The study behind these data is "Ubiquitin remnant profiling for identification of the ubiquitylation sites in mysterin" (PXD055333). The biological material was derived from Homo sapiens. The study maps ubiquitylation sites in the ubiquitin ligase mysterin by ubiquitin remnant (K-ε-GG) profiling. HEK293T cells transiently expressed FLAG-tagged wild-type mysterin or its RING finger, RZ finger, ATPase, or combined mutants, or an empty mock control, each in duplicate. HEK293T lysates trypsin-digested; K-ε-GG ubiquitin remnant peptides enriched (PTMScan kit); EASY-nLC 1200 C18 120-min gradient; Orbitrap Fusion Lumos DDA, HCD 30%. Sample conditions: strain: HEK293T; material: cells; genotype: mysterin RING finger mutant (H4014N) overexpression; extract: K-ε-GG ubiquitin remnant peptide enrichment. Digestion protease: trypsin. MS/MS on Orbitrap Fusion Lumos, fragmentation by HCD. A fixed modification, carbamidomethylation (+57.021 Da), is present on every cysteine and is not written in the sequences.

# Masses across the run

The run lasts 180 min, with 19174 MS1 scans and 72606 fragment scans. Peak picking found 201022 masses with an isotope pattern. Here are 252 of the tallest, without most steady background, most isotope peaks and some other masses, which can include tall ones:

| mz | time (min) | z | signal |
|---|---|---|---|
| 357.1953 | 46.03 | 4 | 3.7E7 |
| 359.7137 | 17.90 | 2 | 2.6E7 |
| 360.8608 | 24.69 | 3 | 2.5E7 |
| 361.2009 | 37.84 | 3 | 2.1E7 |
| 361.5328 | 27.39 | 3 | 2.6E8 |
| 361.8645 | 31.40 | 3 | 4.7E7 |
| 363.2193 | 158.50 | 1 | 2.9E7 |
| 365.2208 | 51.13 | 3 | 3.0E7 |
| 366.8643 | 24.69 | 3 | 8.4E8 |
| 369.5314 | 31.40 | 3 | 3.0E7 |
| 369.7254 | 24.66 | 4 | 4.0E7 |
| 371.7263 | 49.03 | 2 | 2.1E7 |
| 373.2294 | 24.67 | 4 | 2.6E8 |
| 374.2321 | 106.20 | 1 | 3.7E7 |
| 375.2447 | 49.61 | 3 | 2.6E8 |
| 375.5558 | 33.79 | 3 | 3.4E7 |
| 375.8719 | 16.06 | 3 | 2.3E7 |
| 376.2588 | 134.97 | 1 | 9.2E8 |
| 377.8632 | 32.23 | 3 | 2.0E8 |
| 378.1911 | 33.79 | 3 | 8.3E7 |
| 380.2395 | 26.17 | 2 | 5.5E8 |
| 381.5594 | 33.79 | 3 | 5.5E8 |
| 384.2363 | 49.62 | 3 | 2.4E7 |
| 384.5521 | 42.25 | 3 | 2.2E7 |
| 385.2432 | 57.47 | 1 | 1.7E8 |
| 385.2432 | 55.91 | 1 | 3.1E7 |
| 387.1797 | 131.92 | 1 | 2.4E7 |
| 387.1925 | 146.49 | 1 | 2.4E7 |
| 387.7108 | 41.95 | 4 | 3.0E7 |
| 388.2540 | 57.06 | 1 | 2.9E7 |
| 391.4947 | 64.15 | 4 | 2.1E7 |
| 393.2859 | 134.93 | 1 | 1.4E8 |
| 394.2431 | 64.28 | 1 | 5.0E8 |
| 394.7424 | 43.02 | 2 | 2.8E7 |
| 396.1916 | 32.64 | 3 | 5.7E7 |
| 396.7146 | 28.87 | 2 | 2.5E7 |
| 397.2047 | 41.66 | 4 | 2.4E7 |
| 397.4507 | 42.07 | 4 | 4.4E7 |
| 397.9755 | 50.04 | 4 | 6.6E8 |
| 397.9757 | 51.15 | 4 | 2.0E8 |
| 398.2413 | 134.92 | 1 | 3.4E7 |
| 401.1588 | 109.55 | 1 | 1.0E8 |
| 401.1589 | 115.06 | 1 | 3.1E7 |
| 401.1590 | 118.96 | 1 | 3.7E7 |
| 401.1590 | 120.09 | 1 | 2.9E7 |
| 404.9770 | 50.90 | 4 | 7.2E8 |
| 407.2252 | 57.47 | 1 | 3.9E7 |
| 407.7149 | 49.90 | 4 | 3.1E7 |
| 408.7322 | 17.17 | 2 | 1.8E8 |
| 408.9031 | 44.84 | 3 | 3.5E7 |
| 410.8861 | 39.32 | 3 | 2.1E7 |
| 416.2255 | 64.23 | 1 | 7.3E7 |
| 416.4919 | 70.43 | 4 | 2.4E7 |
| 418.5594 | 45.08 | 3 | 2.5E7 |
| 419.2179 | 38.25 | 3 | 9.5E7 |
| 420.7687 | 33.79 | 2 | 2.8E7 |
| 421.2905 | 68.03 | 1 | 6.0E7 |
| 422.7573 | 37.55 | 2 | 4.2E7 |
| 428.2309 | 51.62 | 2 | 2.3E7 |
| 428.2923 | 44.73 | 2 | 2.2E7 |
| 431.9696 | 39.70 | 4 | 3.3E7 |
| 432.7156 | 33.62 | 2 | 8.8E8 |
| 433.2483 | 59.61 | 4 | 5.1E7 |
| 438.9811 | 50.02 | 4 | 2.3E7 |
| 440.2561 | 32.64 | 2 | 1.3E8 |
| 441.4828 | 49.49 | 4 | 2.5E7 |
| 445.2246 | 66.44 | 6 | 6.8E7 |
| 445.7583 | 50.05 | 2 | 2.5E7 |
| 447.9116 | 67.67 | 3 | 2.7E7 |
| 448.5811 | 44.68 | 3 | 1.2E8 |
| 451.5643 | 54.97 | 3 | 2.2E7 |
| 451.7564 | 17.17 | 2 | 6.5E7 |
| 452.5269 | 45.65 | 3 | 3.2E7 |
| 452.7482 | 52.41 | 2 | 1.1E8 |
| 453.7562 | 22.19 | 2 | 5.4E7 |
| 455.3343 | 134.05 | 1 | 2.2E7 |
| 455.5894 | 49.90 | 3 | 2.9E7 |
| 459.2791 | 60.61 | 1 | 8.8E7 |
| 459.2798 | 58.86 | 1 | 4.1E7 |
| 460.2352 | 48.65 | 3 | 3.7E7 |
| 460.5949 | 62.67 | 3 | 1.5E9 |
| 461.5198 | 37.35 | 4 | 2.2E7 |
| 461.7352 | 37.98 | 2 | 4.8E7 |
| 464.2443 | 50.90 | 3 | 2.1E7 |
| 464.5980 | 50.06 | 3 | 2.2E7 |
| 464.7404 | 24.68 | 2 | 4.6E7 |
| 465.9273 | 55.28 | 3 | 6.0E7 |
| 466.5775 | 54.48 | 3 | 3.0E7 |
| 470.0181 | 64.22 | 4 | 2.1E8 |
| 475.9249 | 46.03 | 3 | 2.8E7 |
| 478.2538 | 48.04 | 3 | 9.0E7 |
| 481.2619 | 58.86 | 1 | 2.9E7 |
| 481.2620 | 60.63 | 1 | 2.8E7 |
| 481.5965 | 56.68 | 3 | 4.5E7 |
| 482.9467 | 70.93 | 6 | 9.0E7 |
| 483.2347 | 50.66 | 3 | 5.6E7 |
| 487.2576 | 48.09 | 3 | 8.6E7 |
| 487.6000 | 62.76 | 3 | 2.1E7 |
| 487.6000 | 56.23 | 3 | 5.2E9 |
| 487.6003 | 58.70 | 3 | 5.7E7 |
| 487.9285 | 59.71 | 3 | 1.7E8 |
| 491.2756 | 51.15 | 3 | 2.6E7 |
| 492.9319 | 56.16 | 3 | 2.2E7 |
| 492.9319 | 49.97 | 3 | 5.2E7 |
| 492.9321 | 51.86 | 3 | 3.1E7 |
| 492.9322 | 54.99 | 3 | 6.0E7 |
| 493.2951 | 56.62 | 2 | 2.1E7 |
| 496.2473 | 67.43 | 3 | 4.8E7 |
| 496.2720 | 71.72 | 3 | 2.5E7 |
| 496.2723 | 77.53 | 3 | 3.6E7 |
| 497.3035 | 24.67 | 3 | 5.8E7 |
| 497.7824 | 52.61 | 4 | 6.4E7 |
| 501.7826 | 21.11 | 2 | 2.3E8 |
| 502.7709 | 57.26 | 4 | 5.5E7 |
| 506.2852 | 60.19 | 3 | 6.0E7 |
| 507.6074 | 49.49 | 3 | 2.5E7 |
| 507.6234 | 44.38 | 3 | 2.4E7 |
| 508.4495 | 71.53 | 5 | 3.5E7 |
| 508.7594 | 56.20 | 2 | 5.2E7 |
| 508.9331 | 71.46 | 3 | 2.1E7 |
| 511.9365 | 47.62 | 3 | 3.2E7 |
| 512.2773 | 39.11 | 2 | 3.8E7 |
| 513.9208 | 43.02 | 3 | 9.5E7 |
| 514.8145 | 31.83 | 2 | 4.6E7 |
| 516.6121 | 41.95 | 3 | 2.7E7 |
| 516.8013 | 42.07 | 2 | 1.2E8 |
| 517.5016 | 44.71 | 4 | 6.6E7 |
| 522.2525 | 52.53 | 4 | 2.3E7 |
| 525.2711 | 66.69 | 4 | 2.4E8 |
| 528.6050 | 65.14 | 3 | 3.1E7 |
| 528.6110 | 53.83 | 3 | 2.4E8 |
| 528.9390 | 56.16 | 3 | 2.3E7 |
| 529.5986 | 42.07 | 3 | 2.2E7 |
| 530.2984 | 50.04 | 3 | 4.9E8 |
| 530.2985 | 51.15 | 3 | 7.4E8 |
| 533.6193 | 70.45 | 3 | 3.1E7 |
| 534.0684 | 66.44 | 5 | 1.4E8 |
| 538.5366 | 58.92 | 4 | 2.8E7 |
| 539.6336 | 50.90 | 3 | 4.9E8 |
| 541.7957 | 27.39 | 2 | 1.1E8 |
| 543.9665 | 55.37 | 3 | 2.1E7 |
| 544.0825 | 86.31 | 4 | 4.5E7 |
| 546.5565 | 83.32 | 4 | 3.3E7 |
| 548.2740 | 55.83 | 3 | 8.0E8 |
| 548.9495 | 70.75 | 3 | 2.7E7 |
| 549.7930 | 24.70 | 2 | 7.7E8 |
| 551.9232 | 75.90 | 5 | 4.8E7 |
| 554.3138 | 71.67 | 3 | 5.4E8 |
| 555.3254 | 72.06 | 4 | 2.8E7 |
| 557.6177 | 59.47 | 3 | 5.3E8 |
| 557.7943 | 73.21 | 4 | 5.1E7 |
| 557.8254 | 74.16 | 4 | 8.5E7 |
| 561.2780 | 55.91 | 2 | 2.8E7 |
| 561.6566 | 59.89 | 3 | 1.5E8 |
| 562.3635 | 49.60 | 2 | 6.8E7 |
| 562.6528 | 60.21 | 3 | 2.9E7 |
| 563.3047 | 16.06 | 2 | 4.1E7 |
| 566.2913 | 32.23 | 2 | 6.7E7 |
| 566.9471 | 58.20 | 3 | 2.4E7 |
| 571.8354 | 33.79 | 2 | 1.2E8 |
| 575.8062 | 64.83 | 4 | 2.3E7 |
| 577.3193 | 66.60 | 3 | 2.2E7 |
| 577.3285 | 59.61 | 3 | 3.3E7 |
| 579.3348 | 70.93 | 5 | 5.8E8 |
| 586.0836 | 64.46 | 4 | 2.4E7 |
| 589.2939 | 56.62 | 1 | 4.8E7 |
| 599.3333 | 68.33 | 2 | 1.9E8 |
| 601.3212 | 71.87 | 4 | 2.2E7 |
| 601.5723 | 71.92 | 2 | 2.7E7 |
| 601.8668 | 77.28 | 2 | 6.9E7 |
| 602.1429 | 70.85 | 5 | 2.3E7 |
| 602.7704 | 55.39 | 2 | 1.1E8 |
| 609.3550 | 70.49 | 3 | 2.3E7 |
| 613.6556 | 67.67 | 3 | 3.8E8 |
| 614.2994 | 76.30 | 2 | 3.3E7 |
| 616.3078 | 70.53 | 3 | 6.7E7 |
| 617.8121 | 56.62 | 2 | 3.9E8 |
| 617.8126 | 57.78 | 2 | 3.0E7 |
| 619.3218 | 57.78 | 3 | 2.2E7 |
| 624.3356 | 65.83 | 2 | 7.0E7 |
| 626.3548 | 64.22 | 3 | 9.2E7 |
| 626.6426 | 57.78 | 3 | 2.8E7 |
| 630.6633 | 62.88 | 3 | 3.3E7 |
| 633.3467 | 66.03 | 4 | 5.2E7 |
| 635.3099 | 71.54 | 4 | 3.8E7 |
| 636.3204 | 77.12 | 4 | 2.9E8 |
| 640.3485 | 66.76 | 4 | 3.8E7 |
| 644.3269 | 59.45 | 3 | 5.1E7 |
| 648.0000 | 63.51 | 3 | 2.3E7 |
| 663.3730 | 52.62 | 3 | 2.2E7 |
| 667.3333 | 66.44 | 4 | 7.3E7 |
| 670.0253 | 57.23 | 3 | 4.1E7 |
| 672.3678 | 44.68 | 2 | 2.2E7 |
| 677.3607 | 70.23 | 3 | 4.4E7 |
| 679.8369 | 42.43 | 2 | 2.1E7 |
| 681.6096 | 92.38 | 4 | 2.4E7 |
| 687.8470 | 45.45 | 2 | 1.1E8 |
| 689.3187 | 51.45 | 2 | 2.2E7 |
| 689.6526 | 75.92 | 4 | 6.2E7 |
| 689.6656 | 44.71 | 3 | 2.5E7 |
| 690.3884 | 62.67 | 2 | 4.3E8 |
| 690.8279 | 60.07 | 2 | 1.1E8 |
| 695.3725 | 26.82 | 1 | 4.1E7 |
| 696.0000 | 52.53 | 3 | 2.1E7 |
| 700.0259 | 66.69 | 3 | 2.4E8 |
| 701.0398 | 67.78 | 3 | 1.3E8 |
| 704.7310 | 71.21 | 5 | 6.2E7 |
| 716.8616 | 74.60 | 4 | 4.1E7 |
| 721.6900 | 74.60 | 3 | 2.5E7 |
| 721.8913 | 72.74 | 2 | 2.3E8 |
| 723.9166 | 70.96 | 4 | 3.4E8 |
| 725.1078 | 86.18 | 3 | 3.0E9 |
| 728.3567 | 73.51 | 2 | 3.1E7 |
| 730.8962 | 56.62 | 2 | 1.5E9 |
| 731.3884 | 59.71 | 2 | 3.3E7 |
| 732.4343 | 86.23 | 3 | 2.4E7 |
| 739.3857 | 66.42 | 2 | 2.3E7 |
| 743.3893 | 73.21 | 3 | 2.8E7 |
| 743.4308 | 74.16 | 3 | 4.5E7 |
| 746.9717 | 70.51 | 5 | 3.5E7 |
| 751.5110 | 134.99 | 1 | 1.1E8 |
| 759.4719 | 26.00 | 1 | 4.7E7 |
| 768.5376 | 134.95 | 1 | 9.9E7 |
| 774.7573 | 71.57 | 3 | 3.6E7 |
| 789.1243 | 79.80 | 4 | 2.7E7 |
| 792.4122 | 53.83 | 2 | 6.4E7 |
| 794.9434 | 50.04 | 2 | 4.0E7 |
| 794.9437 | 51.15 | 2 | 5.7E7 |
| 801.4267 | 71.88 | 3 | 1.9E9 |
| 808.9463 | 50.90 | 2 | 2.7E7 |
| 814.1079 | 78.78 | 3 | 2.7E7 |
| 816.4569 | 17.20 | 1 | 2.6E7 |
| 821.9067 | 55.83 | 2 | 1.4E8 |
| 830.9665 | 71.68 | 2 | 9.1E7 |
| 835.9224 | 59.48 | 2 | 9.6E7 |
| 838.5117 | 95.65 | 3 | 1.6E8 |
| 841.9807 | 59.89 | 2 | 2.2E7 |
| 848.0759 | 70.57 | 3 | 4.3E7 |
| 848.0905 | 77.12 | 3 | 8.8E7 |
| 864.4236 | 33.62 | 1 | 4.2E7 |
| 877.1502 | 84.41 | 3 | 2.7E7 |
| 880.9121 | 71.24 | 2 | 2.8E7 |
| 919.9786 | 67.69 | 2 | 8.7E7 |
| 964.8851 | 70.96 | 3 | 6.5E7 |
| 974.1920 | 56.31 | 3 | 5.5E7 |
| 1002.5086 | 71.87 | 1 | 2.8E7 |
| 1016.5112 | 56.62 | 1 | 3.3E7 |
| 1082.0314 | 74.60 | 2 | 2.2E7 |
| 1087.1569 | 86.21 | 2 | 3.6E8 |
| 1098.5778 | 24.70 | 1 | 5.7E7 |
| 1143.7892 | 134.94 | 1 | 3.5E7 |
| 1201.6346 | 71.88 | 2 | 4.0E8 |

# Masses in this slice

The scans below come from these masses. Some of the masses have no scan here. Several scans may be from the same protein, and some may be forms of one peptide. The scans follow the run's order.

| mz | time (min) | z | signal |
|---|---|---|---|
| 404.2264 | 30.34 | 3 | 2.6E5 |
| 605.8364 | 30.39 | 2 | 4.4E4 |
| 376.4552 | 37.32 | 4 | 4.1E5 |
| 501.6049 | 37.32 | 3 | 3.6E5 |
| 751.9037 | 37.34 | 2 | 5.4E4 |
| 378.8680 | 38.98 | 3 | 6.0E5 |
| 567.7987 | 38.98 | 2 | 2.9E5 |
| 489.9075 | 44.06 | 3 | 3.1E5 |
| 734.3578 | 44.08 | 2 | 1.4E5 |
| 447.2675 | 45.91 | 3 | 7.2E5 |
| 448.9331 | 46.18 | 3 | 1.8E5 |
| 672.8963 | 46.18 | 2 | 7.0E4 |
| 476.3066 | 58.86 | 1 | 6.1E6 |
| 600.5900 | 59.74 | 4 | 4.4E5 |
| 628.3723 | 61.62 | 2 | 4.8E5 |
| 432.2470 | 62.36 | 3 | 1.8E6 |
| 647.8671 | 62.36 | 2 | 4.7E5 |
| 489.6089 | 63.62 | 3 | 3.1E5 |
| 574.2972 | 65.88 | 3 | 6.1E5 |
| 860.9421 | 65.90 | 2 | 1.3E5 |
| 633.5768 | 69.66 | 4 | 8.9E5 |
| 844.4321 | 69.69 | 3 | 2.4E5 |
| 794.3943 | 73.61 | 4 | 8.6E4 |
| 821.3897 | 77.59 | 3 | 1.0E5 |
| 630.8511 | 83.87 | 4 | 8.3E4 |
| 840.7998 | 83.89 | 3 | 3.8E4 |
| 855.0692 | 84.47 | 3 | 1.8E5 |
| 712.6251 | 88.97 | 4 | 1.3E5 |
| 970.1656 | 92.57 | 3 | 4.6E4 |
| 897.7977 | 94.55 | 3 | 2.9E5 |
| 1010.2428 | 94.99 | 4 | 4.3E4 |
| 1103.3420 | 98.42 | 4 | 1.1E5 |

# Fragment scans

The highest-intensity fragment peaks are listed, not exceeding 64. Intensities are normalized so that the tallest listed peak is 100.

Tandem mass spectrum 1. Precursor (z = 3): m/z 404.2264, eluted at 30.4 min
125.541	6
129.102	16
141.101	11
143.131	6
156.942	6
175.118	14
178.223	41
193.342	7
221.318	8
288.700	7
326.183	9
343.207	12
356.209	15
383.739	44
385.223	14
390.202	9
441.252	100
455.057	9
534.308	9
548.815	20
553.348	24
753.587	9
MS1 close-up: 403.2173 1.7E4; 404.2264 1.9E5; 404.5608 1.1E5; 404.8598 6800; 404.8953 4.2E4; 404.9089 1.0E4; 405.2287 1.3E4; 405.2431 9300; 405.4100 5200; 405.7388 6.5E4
Top hit: SK(gg)DGRPLPAR (confidence 0.99)
Ions assigned: 175.118 y1, 343.207 y3, 553.348 y5, 383.739 y7(2+), 441.252 y8(2+), 326.183 y3-NH3

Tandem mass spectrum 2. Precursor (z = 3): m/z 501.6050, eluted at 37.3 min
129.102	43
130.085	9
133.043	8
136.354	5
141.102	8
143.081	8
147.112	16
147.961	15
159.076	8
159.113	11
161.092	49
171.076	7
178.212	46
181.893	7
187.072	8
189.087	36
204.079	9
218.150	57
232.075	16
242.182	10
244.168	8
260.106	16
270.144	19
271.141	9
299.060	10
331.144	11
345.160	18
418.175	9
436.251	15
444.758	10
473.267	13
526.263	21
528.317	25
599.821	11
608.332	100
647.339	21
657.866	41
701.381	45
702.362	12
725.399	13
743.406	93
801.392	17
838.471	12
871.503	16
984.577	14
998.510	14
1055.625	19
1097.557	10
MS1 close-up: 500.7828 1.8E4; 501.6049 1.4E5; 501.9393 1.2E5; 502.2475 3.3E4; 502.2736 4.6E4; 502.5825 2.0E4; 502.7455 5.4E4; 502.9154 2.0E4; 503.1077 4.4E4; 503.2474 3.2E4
Top hit: TSVCALKPK(gg)ADAK (confidence 0.99)
Ions assigned: 147.112 y1, 218.150 y2, 743.406 y6, 871.503 y7, 436.251 y7(2+), 984.577 y8, 1055.625 y9, 528.317 y9(2+), 608.332 y10(2+), 657.866 y11(2+), 701.381 y12(2+), 189.087 b2, 129.102 y1-H2O, 130.085 y1-NH3, 725.399 y6-H2O, 599.821 y10-NH3(2+), 171.076 b2-H2O, 270.144 b3-H2O, 161.092 a2, 159.076 internal AD-CO, 187.072 internal AD, 204.079 internal CA-CO, 232.075 internal CA, 260.106 internal VC, 331.144 internal VCA, 345.160 internal CAL, 418.175 internal SVCA, 526.263 internal PK(gg)AD, 133.043 C(cam) immonium

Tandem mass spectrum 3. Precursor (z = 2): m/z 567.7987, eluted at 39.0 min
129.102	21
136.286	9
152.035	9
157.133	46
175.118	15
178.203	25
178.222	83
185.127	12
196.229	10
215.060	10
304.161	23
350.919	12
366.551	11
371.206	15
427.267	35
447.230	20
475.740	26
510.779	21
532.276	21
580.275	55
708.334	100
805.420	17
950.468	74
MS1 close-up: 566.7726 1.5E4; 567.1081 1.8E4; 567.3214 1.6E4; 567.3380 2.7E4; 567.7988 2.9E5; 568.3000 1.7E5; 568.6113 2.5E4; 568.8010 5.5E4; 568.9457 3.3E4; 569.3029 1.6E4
Top hit: ALK(gg)QFEER (confidence 0.99)
Ions assigned: 175.118 y1, 304.161 y2, 580.275 y4, 708.334 y5, 950.468 y6, 475.740 y6(2+), 532.276 y7(2+), 185.127 b2, 427.267 b3, 157.133 a2, 371.206 internal K(gg)Q

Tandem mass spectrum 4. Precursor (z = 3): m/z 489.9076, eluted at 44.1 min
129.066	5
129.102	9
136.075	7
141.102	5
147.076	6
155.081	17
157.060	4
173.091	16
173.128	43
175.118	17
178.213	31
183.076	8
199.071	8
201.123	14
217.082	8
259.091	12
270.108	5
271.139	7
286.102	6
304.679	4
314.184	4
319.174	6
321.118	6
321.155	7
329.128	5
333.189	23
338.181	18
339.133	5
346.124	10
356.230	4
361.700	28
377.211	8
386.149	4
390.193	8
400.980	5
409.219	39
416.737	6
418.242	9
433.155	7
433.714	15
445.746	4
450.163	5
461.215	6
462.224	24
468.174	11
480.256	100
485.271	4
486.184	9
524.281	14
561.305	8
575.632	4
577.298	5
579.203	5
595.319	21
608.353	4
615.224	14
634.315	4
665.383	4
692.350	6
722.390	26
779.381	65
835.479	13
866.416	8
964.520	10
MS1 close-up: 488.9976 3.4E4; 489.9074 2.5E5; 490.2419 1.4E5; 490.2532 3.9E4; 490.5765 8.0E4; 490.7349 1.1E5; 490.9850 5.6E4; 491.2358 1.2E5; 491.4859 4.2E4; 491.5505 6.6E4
Top hit: EASSEELK(gg)AAYR (confidence 0.99)
Ions assigned: 175.118 y1, 338.181 y2, 409.219 y3, 480.256 y4, 722.390 y5, 361.700 y5(2+), 835.479 y6, 418.242 y6(2+), 964.520 y7, 634.315 y10(2+), 321.155 y2-NH3, 183.076 b2-H2O, 270.108 b3-H2O, 486.184 b5-H2O, 615.224 b6-H2O, 173.091 a2, 199.071 internal SE-H2O, 217.082 internal SE, 259.091 internal EE, 314.184 internal K(gg)A, 346.124 internal SEE, 356.230 internal LK(gg), 433.155 internal SSEE, 485.271 internal ELK(gg), 136.075 Y immonium

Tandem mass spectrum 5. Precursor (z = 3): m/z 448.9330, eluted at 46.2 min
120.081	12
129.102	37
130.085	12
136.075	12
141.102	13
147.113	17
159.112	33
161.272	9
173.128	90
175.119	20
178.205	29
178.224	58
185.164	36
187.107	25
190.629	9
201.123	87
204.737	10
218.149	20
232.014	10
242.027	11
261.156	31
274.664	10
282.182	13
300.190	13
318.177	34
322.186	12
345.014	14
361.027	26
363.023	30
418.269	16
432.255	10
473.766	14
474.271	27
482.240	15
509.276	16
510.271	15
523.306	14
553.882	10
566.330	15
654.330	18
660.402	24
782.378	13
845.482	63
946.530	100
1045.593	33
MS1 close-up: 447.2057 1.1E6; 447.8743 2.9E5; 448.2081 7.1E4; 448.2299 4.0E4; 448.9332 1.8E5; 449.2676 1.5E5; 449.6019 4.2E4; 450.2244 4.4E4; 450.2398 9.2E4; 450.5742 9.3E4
Top hit: VSLVTGQK(gg)SLAK (confidence 0.99)
Ions assigned: 147.113 y1, 218.149 y2, 418.269 y4, 660.402 y5, 845.482 y7, 946.530 y8, 473.766 y8(2+), 1045.593 y9, 523.306 y9(2+), 187.107 b2, 300.190 b3, 129.102 y1-H2O, 130.085 y1-NH3, 201.123 y2-NH3, 322.186 y5-NH3(2+), 282.182 b3-H2O, 159.112 a2

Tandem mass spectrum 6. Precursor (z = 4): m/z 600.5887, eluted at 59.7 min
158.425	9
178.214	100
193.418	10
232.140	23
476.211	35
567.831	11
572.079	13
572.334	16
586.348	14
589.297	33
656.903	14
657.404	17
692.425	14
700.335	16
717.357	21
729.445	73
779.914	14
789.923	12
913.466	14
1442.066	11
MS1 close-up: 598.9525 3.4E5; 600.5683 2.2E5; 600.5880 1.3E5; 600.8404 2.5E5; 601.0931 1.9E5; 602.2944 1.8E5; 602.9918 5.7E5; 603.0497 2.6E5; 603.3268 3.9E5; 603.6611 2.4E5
Top hit: no reliable match

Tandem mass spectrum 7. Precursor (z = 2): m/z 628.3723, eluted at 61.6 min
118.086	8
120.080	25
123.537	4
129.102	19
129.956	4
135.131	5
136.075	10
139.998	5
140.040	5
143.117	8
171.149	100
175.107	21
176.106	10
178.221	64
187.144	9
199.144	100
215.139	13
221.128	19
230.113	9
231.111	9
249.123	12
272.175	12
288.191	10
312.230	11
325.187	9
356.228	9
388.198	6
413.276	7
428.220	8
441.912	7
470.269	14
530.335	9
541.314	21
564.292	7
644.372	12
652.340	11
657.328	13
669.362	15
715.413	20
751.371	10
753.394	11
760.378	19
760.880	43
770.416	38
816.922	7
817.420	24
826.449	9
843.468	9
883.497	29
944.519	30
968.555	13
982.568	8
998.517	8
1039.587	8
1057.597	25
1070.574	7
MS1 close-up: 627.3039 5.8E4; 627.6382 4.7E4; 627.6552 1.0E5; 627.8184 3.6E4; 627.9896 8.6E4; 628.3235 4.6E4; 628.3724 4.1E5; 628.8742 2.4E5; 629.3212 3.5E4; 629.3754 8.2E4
Top hit: VVLTQANK(gg)LGV (confidence 0.99)
Ions assigned: 118.086 y1, 175.107 y2, 288.191 y3, 530.335 y4, 644.372 y5, 715.413 y6, 843.468 y7, 944.519 y8, 1057.597 y9, 199.144 b2, 312.230 b3, 413.276 b4, 968.555 b8, 541.314 b9(2+), 826.449 y7-NH3, 1039.587 y9-H2O, 171.149 a2, 187.144 internal LT-CO, 215.139 internal LT, 230.113 internal TQ, 356.228 internal K(gg)L, 470.269 internal NK(gg)L

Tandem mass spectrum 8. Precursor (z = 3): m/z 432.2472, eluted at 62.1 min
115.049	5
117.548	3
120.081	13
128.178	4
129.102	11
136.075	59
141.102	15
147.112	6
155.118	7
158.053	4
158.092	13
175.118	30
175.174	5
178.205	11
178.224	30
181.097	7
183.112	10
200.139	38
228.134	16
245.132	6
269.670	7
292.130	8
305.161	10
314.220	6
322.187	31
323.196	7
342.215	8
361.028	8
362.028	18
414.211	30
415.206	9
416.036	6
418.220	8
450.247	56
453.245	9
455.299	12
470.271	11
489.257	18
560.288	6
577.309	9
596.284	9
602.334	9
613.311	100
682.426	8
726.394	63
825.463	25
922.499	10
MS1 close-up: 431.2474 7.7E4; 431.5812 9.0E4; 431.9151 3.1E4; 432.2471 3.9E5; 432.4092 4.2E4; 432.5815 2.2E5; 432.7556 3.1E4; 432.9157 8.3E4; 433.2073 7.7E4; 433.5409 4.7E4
Top hit: NLK(gg)VLYQFR (confidence 0.99)
Ions assigned: 175.118 y1, 322.187 y2, 450.247 y3, 613.311 y4, 726.394 y5, 825.463 y6, 228.134 b2, 470.271 b3, 682.426 b5, 158.092 y1-NH3, 305.161 y2-NH3, 596.284 y4-NH3, 453.245 b3-NH3, 200.139 a2, 292.130 internal YQ, 314.220 internal K(gg)V-CO, 342.215 internal K(gg)V, 455.299 internal LK(gg)V, 120.081 F immonium, 136.075 Y immonium

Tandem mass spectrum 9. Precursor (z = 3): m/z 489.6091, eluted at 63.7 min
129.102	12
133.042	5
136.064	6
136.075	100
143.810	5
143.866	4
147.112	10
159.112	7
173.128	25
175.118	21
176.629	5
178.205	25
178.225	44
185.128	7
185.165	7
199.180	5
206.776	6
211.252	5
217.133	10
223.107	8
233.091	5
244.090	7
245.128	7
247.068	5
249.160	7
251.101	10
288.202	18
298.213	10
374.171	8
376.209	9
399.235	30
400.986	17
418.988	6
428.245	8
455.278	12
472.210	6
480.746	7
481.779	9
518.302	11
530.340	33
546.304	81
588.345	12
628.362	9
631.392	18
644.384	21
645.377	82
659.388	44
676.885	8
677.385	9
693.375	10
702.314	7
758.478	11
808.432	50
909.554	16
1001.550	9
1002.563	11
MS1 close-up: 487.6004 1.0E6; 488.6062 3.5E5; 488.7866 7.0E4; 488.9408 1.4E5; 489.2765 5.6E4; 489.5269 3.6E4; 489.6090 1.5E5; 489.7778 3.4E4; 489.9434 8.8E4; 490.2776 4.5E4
Top hit: RLEFLYDK(gg)LR (confidence 0.99)
Ions assigned: 175.118 y1, 288.202 y2, 530.340 y3, 808.432 y5, 399.235 b3, 546.304 b4, 659.388 b5, 631.392 a5, 136.075 Y immonium

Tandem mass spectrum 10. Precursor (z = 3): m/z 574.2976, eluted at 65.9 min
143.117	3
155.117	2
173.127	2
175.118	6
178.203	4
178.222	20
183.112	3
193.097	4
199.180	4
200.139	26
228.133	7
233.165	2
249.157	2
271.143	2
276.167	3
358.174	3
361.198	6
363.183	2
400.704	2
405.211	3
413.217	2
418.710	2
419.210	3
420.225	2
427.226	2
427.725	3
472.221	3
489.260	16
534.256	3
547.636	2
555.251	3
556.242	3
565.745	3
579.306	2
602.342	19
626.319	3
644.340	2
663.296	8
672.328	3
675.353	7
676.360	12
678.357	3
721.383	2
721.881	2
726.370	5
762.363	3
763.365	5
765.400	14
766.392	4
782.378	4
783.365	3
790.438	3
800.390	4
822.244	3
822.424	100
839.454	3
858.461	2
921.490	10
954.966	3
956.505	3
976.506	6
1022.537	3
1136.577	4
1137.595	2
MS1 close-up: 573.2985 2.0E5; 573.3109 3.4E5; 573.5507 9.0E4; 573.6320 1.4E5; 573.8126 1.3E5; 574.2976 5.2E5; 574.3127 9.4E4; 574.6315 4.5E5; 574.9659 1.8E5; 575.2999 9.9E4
Top hit: NLDK(gg)NTVGYLQWR (confidence 0.99)
Ions assigned: 175.118 y1, 361.198 y2, 489.260 y3, 602.342 y4, 765.400 y5, 822.424 y6, 921.490 y7, 1022.537 y8, 1136.577 y9, 228.133 b2, 800.390 b6, 782.378 b6-H2O, 783.365 b6-NH3, 672.328 b11-NH3(2+), 200.139 a2, 405.211 internal YLQ

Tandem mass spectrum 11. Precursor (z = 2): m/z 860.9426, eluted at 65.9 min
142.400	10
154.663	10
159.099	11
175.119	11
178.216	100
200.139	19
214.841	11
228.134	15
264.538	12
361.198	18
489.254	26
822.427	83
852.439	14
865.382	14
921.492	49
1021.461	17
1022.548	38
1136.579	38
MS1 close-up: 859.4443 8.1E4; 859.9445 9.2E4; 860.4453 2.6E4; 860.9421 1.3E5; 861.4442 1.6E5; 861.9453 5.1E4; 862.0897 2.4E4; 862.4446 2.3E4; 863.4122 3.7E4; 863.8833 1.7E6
The same neutral mass as scan 10, in a different charge state and at about the same time. Recurring here: scan 10's b2, y1, y2, y3, y6, y7, y8 and y9.
Top hit: NLDK(gg)NTVGYLQWR (confidence 0.99)
Ions assigned: 175.119 y1, 361.198 y2, 489.254 y3, 822.427 y6, 921.492 y7, 1022.548 y8, 1136.579 y9, 228.134 b2, 200.139 a2, 852.439 precursor-NH3(2+)

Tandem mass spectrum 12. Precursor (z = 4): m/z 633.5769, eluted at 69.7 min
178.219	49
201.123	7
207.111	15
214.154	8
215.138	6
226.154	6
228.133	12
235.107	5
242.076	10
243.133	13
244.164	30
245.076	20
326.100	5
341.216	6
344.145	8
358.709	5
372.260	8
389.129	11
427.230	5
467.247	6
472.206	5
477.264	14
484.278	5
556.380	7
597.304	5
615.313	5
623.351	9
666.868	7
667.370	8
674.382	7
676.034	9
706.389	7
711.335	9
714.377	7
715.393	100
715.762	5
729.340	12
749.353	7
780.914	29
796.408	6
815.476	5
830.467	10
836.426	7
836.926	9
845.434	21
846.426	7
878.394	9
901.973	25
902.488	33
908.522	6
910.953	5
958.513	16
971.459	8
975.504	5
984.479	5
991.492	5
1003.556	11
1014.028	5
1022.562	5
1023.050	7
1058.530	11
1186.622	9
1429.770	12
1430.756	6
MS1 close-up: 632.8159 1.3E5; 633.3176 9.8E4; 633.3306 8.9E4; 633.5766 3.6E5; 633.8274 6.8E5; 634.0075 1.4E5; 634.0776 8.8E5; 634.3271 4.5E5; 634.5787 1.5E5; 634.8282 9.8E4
Top hit: GSDEVQILEMPSK(gg)TSVCALKPK (confidence 0.99)
Ions assigned: 244.164 y2, 372.260 y3, 556.380 y5, 358.709 y6(2+), 815.476 y7, 1003.556 y9, 623.351 y10(2+), 666.868 y11(2+), 1429.770 y12, 715.393 y12(2+), 477.264 y12(3+), 780.914 y13(2+), 845.434 y14(2+), 901.973 y15(2+), 958.513 y16(2+), 796.408 y20(3+), 389.129 b4, 729.340 b7, 971.459 b9, 226.154 y2-H2O, 706.389 y12-H2O(2+), 836.426 y14-H2O(2+), 836.926 y14-NH3(2+), 1014.028 y17-NH3(2+), 242.076 b3-H2O, 711.335 b7-H2O, 215.138 internal LE-CO, 228.133 internal VQ, 243.133 internal LE, 245.076 internal DE, 341.216 internal VQI, 344.145 internal DEV, 427.230 internal PSK(gg), 484.278 internal QILE, 714.377 internal PSK(gg)TSV, 667.370 y11(2+) isotope

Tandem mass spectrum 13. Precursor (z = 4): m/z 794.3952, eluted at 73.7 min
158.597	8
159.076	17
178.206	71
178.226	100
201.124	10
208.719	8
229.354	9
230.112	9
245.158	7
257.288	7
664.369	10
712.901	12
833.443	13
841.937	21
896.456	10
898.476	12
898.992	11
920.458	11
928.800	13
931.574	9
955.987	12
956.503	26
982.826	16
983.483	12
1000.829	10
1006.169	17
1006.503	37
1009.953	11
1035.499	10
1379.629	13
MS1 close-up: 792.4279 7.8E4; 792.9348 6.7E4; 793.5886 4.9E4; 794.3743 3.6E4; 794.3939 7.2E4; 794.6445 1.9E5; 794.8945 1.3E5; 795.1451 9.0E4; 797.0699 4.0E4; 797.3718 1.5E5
Top hit: SAAYERLENTEDIEEVEQHIQTIK(gg)SK (confidence 0.80); SAAYERLENTEDIEEVEQHIQTIKSK(gg) (confidence 0.05)
The fragments leave the site open.
Ions assigned (top candidate): 931.574 y7, 712.901 y11(2+), 841.937 y13(2+), 898.476 y14(2+), 955.987 y15(2+), 1006.169 y24(3+), 159.076 b2, 230.112 b3, 920.458 b8, 1379.629 b12, 1006.503 y24(3+) isotope

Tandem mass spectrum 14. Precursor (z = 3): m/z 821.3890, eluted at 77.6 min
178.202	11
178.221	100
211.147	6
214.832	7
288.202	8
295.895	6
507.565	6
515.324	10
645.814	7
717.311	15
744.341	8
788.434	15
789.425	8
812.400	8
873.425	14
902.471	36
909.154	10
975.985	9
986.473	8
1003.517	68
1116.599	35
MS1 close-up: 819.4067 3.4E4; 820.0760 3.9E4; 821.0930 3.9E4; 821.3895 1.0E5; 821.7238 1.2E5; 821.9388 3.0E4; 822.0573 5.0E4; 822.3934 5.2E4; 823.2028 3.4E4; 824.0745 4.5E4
Top hit: GCK(gg)WAPDGSCILTNSADNILR (confidence 0.90)
Ions assigned: 288.202 y2, 515.324 y4, 788.434 y7, 902.471 y8, 1003.517 y9, 1116.599 y10, 873.425 y16(2+), 717.311 b5, 986.473 y9-NH3

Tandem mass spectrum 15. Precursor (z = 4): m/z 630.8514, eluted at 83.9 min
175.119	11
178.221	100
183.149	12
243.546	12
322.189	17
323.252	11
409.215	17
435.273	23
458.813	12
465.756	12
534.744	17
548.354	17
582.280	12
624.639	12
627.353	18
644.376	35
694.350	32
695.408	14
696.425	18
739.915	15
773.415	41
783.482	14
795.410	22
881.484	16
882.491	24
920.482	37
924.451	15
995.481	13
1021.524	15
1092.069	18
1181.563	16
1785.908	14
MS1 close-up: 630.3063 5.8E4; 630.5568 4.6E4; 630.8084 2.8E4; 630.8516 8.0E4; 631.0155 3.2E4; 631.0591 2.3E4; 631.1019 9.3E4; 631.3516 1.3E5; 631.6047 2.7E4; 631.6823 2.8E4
Top hit: KPIPDEHLILK(gg)TTFEDLIQR (confidence 0.85)
Ions assigned: 175.119 y1, 644.376 y5, 773.415 y6, 920.482 y7, 1021.524 y8, 409.215 b7(2+), 465.756 b8(2+), 627.353 y5-NH3

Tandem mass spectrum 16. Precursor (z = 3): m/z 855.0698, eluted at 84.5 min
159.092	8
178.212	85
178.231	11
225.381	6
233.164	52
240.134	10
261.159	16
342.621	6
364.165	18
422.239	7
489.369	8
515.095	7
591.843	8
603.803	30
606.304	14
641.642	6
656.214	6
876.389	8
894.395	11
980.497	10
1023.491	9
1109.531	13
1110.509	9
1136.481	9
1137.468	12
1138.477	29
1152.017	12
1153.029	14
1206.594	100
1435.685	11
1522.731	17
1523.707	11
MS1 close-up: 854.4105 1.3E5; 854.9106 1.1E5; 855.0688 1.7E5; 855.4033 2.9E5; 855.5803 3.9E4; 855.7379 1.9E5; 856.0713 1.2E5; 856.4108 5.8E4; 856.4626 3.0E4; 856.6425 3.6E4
Top hit: FLSGSWSEFSTQPENFLK(gg)GCK (confidence 0.90)
Ions assigned: 364.165 y3, 606.304 y4, 980.497 y7, 1109.531 y8, 1206.594 y9, 603.803 y9(2+), 1435.685 y11, 1522.731 y12, 1152.017 y19(2+), 261.159 b2, 894.395 b8, 876.389 b8-H2O, 1110.509 b10-H2O, 233.164 a2, 159.092 W immonium

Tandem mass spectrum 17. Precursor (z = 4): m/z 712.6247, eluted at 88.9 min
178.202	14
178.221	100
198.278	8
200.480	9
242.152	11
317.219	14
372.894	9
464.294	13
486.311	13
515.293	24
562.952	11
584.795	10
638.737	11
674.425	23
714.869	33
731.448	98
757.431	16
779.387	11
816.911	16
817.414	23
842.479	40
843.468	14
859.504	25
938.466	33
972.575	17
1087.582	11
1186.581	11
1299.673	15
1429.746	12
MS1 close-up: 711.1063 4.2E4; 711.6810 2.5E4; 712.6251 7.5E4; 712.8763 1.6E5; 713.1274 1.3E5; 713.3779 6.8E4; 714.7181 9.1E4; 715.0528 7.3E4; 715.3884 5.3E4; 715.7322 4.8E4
Top hit: RVTSAK(gg)GWGELEFGAGDLQGPLFGLK (confidence 0.90)
Ions assigned: 317.219 y3, 464.294 y4, 674.425 y6, 731.448 y7, 859.504 y8, 972.575 y9, 515.293 b5, 757.431 b6, 1186.581 b10, 1299.673 b11, 714.869 b12(2+), 816.911 b14(2+), 938.466 b17(2+), 842.479 y8-NH3, 584.795 b10-H2O(2+), 779.387 b13-H2O(2+), 242.152 internal LQ, 817.414 b14(2+) isotope

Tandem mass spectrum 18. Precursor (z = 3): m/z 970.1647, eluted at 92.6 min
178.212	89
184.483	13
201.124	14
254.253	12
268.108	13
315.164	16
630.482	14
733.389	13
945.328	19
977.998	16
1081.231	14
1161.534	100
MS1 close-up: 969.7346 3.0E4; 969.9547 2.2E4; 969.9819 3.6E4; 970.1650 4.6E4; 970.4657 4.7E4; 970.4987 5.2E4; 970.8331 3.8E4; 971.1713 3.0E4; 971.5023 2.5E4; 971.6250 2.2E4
Top hit: SLNLVDSPQPLLEK(gg)VPESDFQWPR (confidence 0.60)
Ions assigned: 733.389 y5, 1161.534 y9, 977.998 y15(2+), 201.124 b2, 315.164 b3

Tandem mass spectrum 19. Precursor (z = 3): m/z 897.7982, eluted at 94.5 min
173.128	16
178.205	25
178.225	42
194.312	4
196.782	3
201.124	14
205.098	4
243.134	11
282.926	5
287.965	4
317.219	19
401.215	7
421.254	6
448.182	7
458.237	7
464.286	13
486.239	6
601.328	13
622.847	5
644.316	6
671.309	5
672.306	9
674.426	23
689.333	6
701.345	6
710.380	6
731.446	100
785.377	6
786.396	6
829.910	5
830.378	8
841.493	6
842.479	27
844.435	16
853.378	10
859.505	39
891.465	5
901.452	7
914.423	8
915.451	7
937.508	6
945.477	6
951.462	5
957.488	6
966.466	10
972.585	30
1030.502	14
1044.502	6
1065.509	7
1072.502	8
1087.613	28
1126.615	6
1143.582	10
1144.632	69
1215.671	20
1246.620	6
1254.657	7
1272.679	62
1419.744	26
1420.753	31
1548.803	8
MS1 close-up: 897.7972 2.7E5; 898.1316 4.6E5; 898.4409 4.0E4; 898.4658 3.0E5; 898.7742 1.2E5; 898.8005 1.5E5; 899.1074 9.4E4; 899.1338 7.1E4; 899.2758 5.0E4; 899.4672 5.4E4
Against scan 17, this peptide measures about 156.10 Da lighter. Recurring here: that scan's y3, y4, y6, y7, y8 and y9. Shifted by that mass: scan 17's b6 to 601.328 (b5 here), b10 to 1030.502 (b9 here), b11 to 1143.582 (b10 here).
Top hit: VTSAK(gg)GWGELEFGAGDLQGPLFGLK (confidence 0.99)
Ions assigned: 317.219 y3, 464.286 y4, 674.426 y6, 731.446 y7, 859.505 y8, 972.585 y9, 1087.613 y10, 1144.632 y11, 1215.671 y12, 1272.679 y13, 1419.744 y14, 710.380 y14(2+), 1548.803 y15, 201.124 b2, 601.328 b5, 844.435 b7, 901.452 b8, 1030.502 b9, 1143.582 b10, 842.479 y8-NH3, 1126.615 y11-H2O, 701.345 b12-H2O(2+), 173.128 a2, 205.098 internal FG, 243.134 internal EL, 401.215 internal SAK(gg), 458.237 internal SAK(gg)G, 1420.753 y14 isotope

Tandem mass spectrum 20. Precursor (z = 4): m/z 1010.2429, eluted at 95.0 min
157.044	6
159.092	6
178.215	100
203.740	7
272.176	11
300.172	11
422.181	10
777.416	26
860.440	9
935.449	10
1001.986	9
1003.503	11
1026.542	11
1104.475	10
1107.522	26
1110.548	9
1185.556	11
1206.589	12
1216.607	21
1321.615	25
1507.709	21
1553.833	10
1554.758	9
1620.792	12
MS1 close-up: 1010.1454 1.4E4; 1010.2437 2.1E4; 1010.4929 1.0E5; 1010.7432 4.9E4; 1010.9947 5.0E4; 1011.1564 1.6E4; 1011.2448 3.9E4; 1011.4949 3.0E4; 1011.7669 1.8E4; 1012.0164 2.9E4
Top hit: LWQADCSSRPLLLAGYEDGSVVLWDVSEQK(gg)VCSR (confidence 0.90)
Ions assigned: 422.181 y3, 1107.522 y8, 1206.589 y9, 1321.615 y10, 1507.709 y11, 1620.792 y12, 860.440 y13(2+), 1185.556 y19(2+), 935.449 y32(4+), 300.172 b2, 1104.475 b9, 272.176 a2, 159.092 W immonium

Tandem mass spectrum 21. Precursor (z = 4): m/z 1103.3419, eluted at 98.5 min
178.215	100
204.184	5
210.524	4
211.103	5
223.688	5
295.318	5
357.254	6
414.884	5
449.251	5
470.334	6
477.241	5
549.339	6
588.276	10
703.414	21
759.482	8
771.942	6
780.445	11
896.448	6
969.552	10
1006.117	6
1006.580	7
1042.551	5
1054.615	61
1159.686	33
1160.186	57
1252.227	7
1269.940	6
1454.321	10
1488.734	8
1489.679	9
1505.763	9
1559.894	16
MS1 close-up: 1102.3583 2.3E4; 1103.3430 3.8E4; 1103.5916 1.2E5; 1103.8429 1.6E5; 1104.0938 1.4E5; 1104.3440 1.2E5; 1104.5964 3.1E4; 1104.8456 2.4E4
Top hit: QVDK(gg)LSSSFGNLDPFGTGQPLPPLQIPQQTAQHSIVLPLK (confidence 0.60)
Ions assigned: 357.254 y3, 470.334 y4, 1559.894 y14, 780.445 y14(2+), 1054.615 y19(2+), 703.414 y19(3+), 1159.686 y21(2+), 1252.227 y23(2+), 771.942 y14-NH3(2+), 549.339 internal PPLQI, 588.276 internal PFGTGQ, 1160.186 y21(2+) isotope

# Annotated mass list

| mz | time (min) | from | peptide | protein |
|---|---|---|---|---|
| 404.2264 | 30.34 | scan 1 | SK(gg)DGRPLPAR | LMBRD1 |
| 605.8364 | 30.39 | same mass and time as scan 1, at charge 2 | SK(gg)DGRPLPAR | LMBRD1 |
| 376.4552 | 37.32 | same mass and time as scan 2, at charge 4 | TSVCALKPK(gg)ADAK | GNB1L |
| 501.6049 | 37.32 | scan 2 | TSVCALKPK(gg)ADAK | GNB1L |
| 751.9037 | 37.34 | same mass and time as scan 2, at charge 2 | TSVCALKPK(gg)ADAK | GNB1L |
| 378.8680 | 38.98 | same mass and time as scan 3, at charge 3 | ALK(gg)QFEER | LMBRD1 |
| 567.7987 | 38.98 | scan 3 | ALK(gg)QFEER | LMBRD1 |
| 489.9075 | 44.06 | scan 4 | EASSEELK(gg)AAYR | DNAJC11 |
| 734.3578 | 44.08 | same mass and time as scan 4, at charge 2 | EASSEELK(gg)AAYR | DNAJC11 |
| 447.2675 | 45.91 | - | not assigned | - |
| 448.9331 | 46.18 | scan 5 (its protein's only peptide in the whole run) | VSLVTGQK(gg)SLAK | DDX51 (rests on one peptide) |
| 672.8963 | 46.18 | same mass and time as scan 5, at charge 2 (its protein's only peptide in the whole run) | VSLVTGQK(gg)SLAK | DDX51 (rests on one peptide) |
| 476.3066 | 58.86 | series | likely a PEG-type polymer or detergent, in a series with steps of C2H4O | - |
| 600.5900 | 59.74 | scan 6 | not assigned | - |
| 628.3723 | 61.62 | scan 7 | VVLTQANK(gg)LGV | SEC31A |
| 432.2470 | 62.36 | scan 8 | NLK(gg)VLYQFR | DNAJC11 |
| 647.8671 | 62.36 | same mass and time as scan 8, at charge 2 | NLK(gg)VLYQFR | DNAJC11 |
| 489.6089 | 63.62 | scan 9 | RLEFLYDK(gg)LR | SEC31A |
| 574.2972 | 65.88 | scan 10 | NLDK(gg)NTVGYLQWR | DNAJC11 |
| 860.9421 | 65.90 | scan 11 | NLDK(gg)NTVGYLQWR | DNAJC11 |
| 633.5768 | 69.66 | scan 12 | GSDEVQILEMPSK(gg)TSVCALKPK | GNB1L |
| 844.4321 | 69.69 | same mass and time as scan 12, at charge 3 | GSDEVQILEMPSK(gg)TSVCALKPK | GNB1L |
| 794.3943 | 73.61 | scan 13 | SAAYERLENTEDIEEVEQHIQTIK(gg)SK (site uncertain) | LMBRD1 |
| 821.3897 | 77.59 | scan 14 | GCK(gg)WAPDGSCILTNSADNILR | WRAP53 |
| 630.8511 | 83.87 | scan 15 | KPIPDEHLILK(gg)TTFEDLIQR | SEC31A |
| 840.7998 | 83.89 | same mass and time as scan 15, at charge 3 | KPIPDEHLILK(gg)TTFEDLIQR | SEC31A |
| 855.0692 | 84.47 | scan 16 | FLSGSWSEFSTQPENFLK(gg)GCK | WRAP53 |
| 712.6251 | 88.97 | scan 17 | RVTSAK(gg)GWGELEFGAGDLQGPLFGLK | DNAJC11 |
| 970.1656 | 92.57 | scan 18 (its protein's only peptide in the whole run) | SLNLVDSPQPLLEK(gg)VPESDFQWPR (uncertain) | PHKA2, if the peptide is right (rests on one peptide) |
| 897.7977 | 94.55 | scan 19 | VTSAK(gg)GWGELEFGAGDLQGPLFGLK | DNAJC11 |
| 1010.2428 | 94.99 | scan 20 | LWQADCSSRPLLLAGYEDGSVVLWDVSEQK(gg)VCSR | GNB1L |
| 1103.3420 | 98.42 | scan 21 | QVDK(gg)LSSSFGNLDPFGTGQPLPPLQIPQQTAQHSIVLPLK (uncertain) | SEC31A, if the peptide is right |

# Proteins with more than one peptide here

- Scans 1, 3 and 13: 3 peptides of Lysosomal cobalamin transport escort protein LMBD1 (LMBRD1, Q9NUN5). These scans cover residues 229-264 and 268-275 of its 540 residues.
- Scans 2, 12 and 20: 3 peptides of Guanine nucleotide-binding protein subunit beta-like protein 1 (GNB1L, Q9BYB4). These scans cover residues 136-161 and 170-203 of its 327 residues.
- Scans 4, 8, 10, 11, 17 and 19: 5 peptides of DnaJ homolog subfamily C member 11 (DNAJC11, Q9NVH1). These scans cover residues 24-35, 201-226, 261-273 and 524-532 of its 559 residues.
- Scans 7, 9 and 15: 3 peptides of Protein transport protein Sec31A (SEC31A, O94979). These scans cover residues 1110-1129, 1149-1158 and 1210-1220 of its 1220 residues. Scan 21 may belong here too.
- Scans 14 and 16: 2 peptides of Telomerase Cajal body protein 1 (WRAP53, Q9BUR4). These scans cover residues 156-194 of its 548 residues.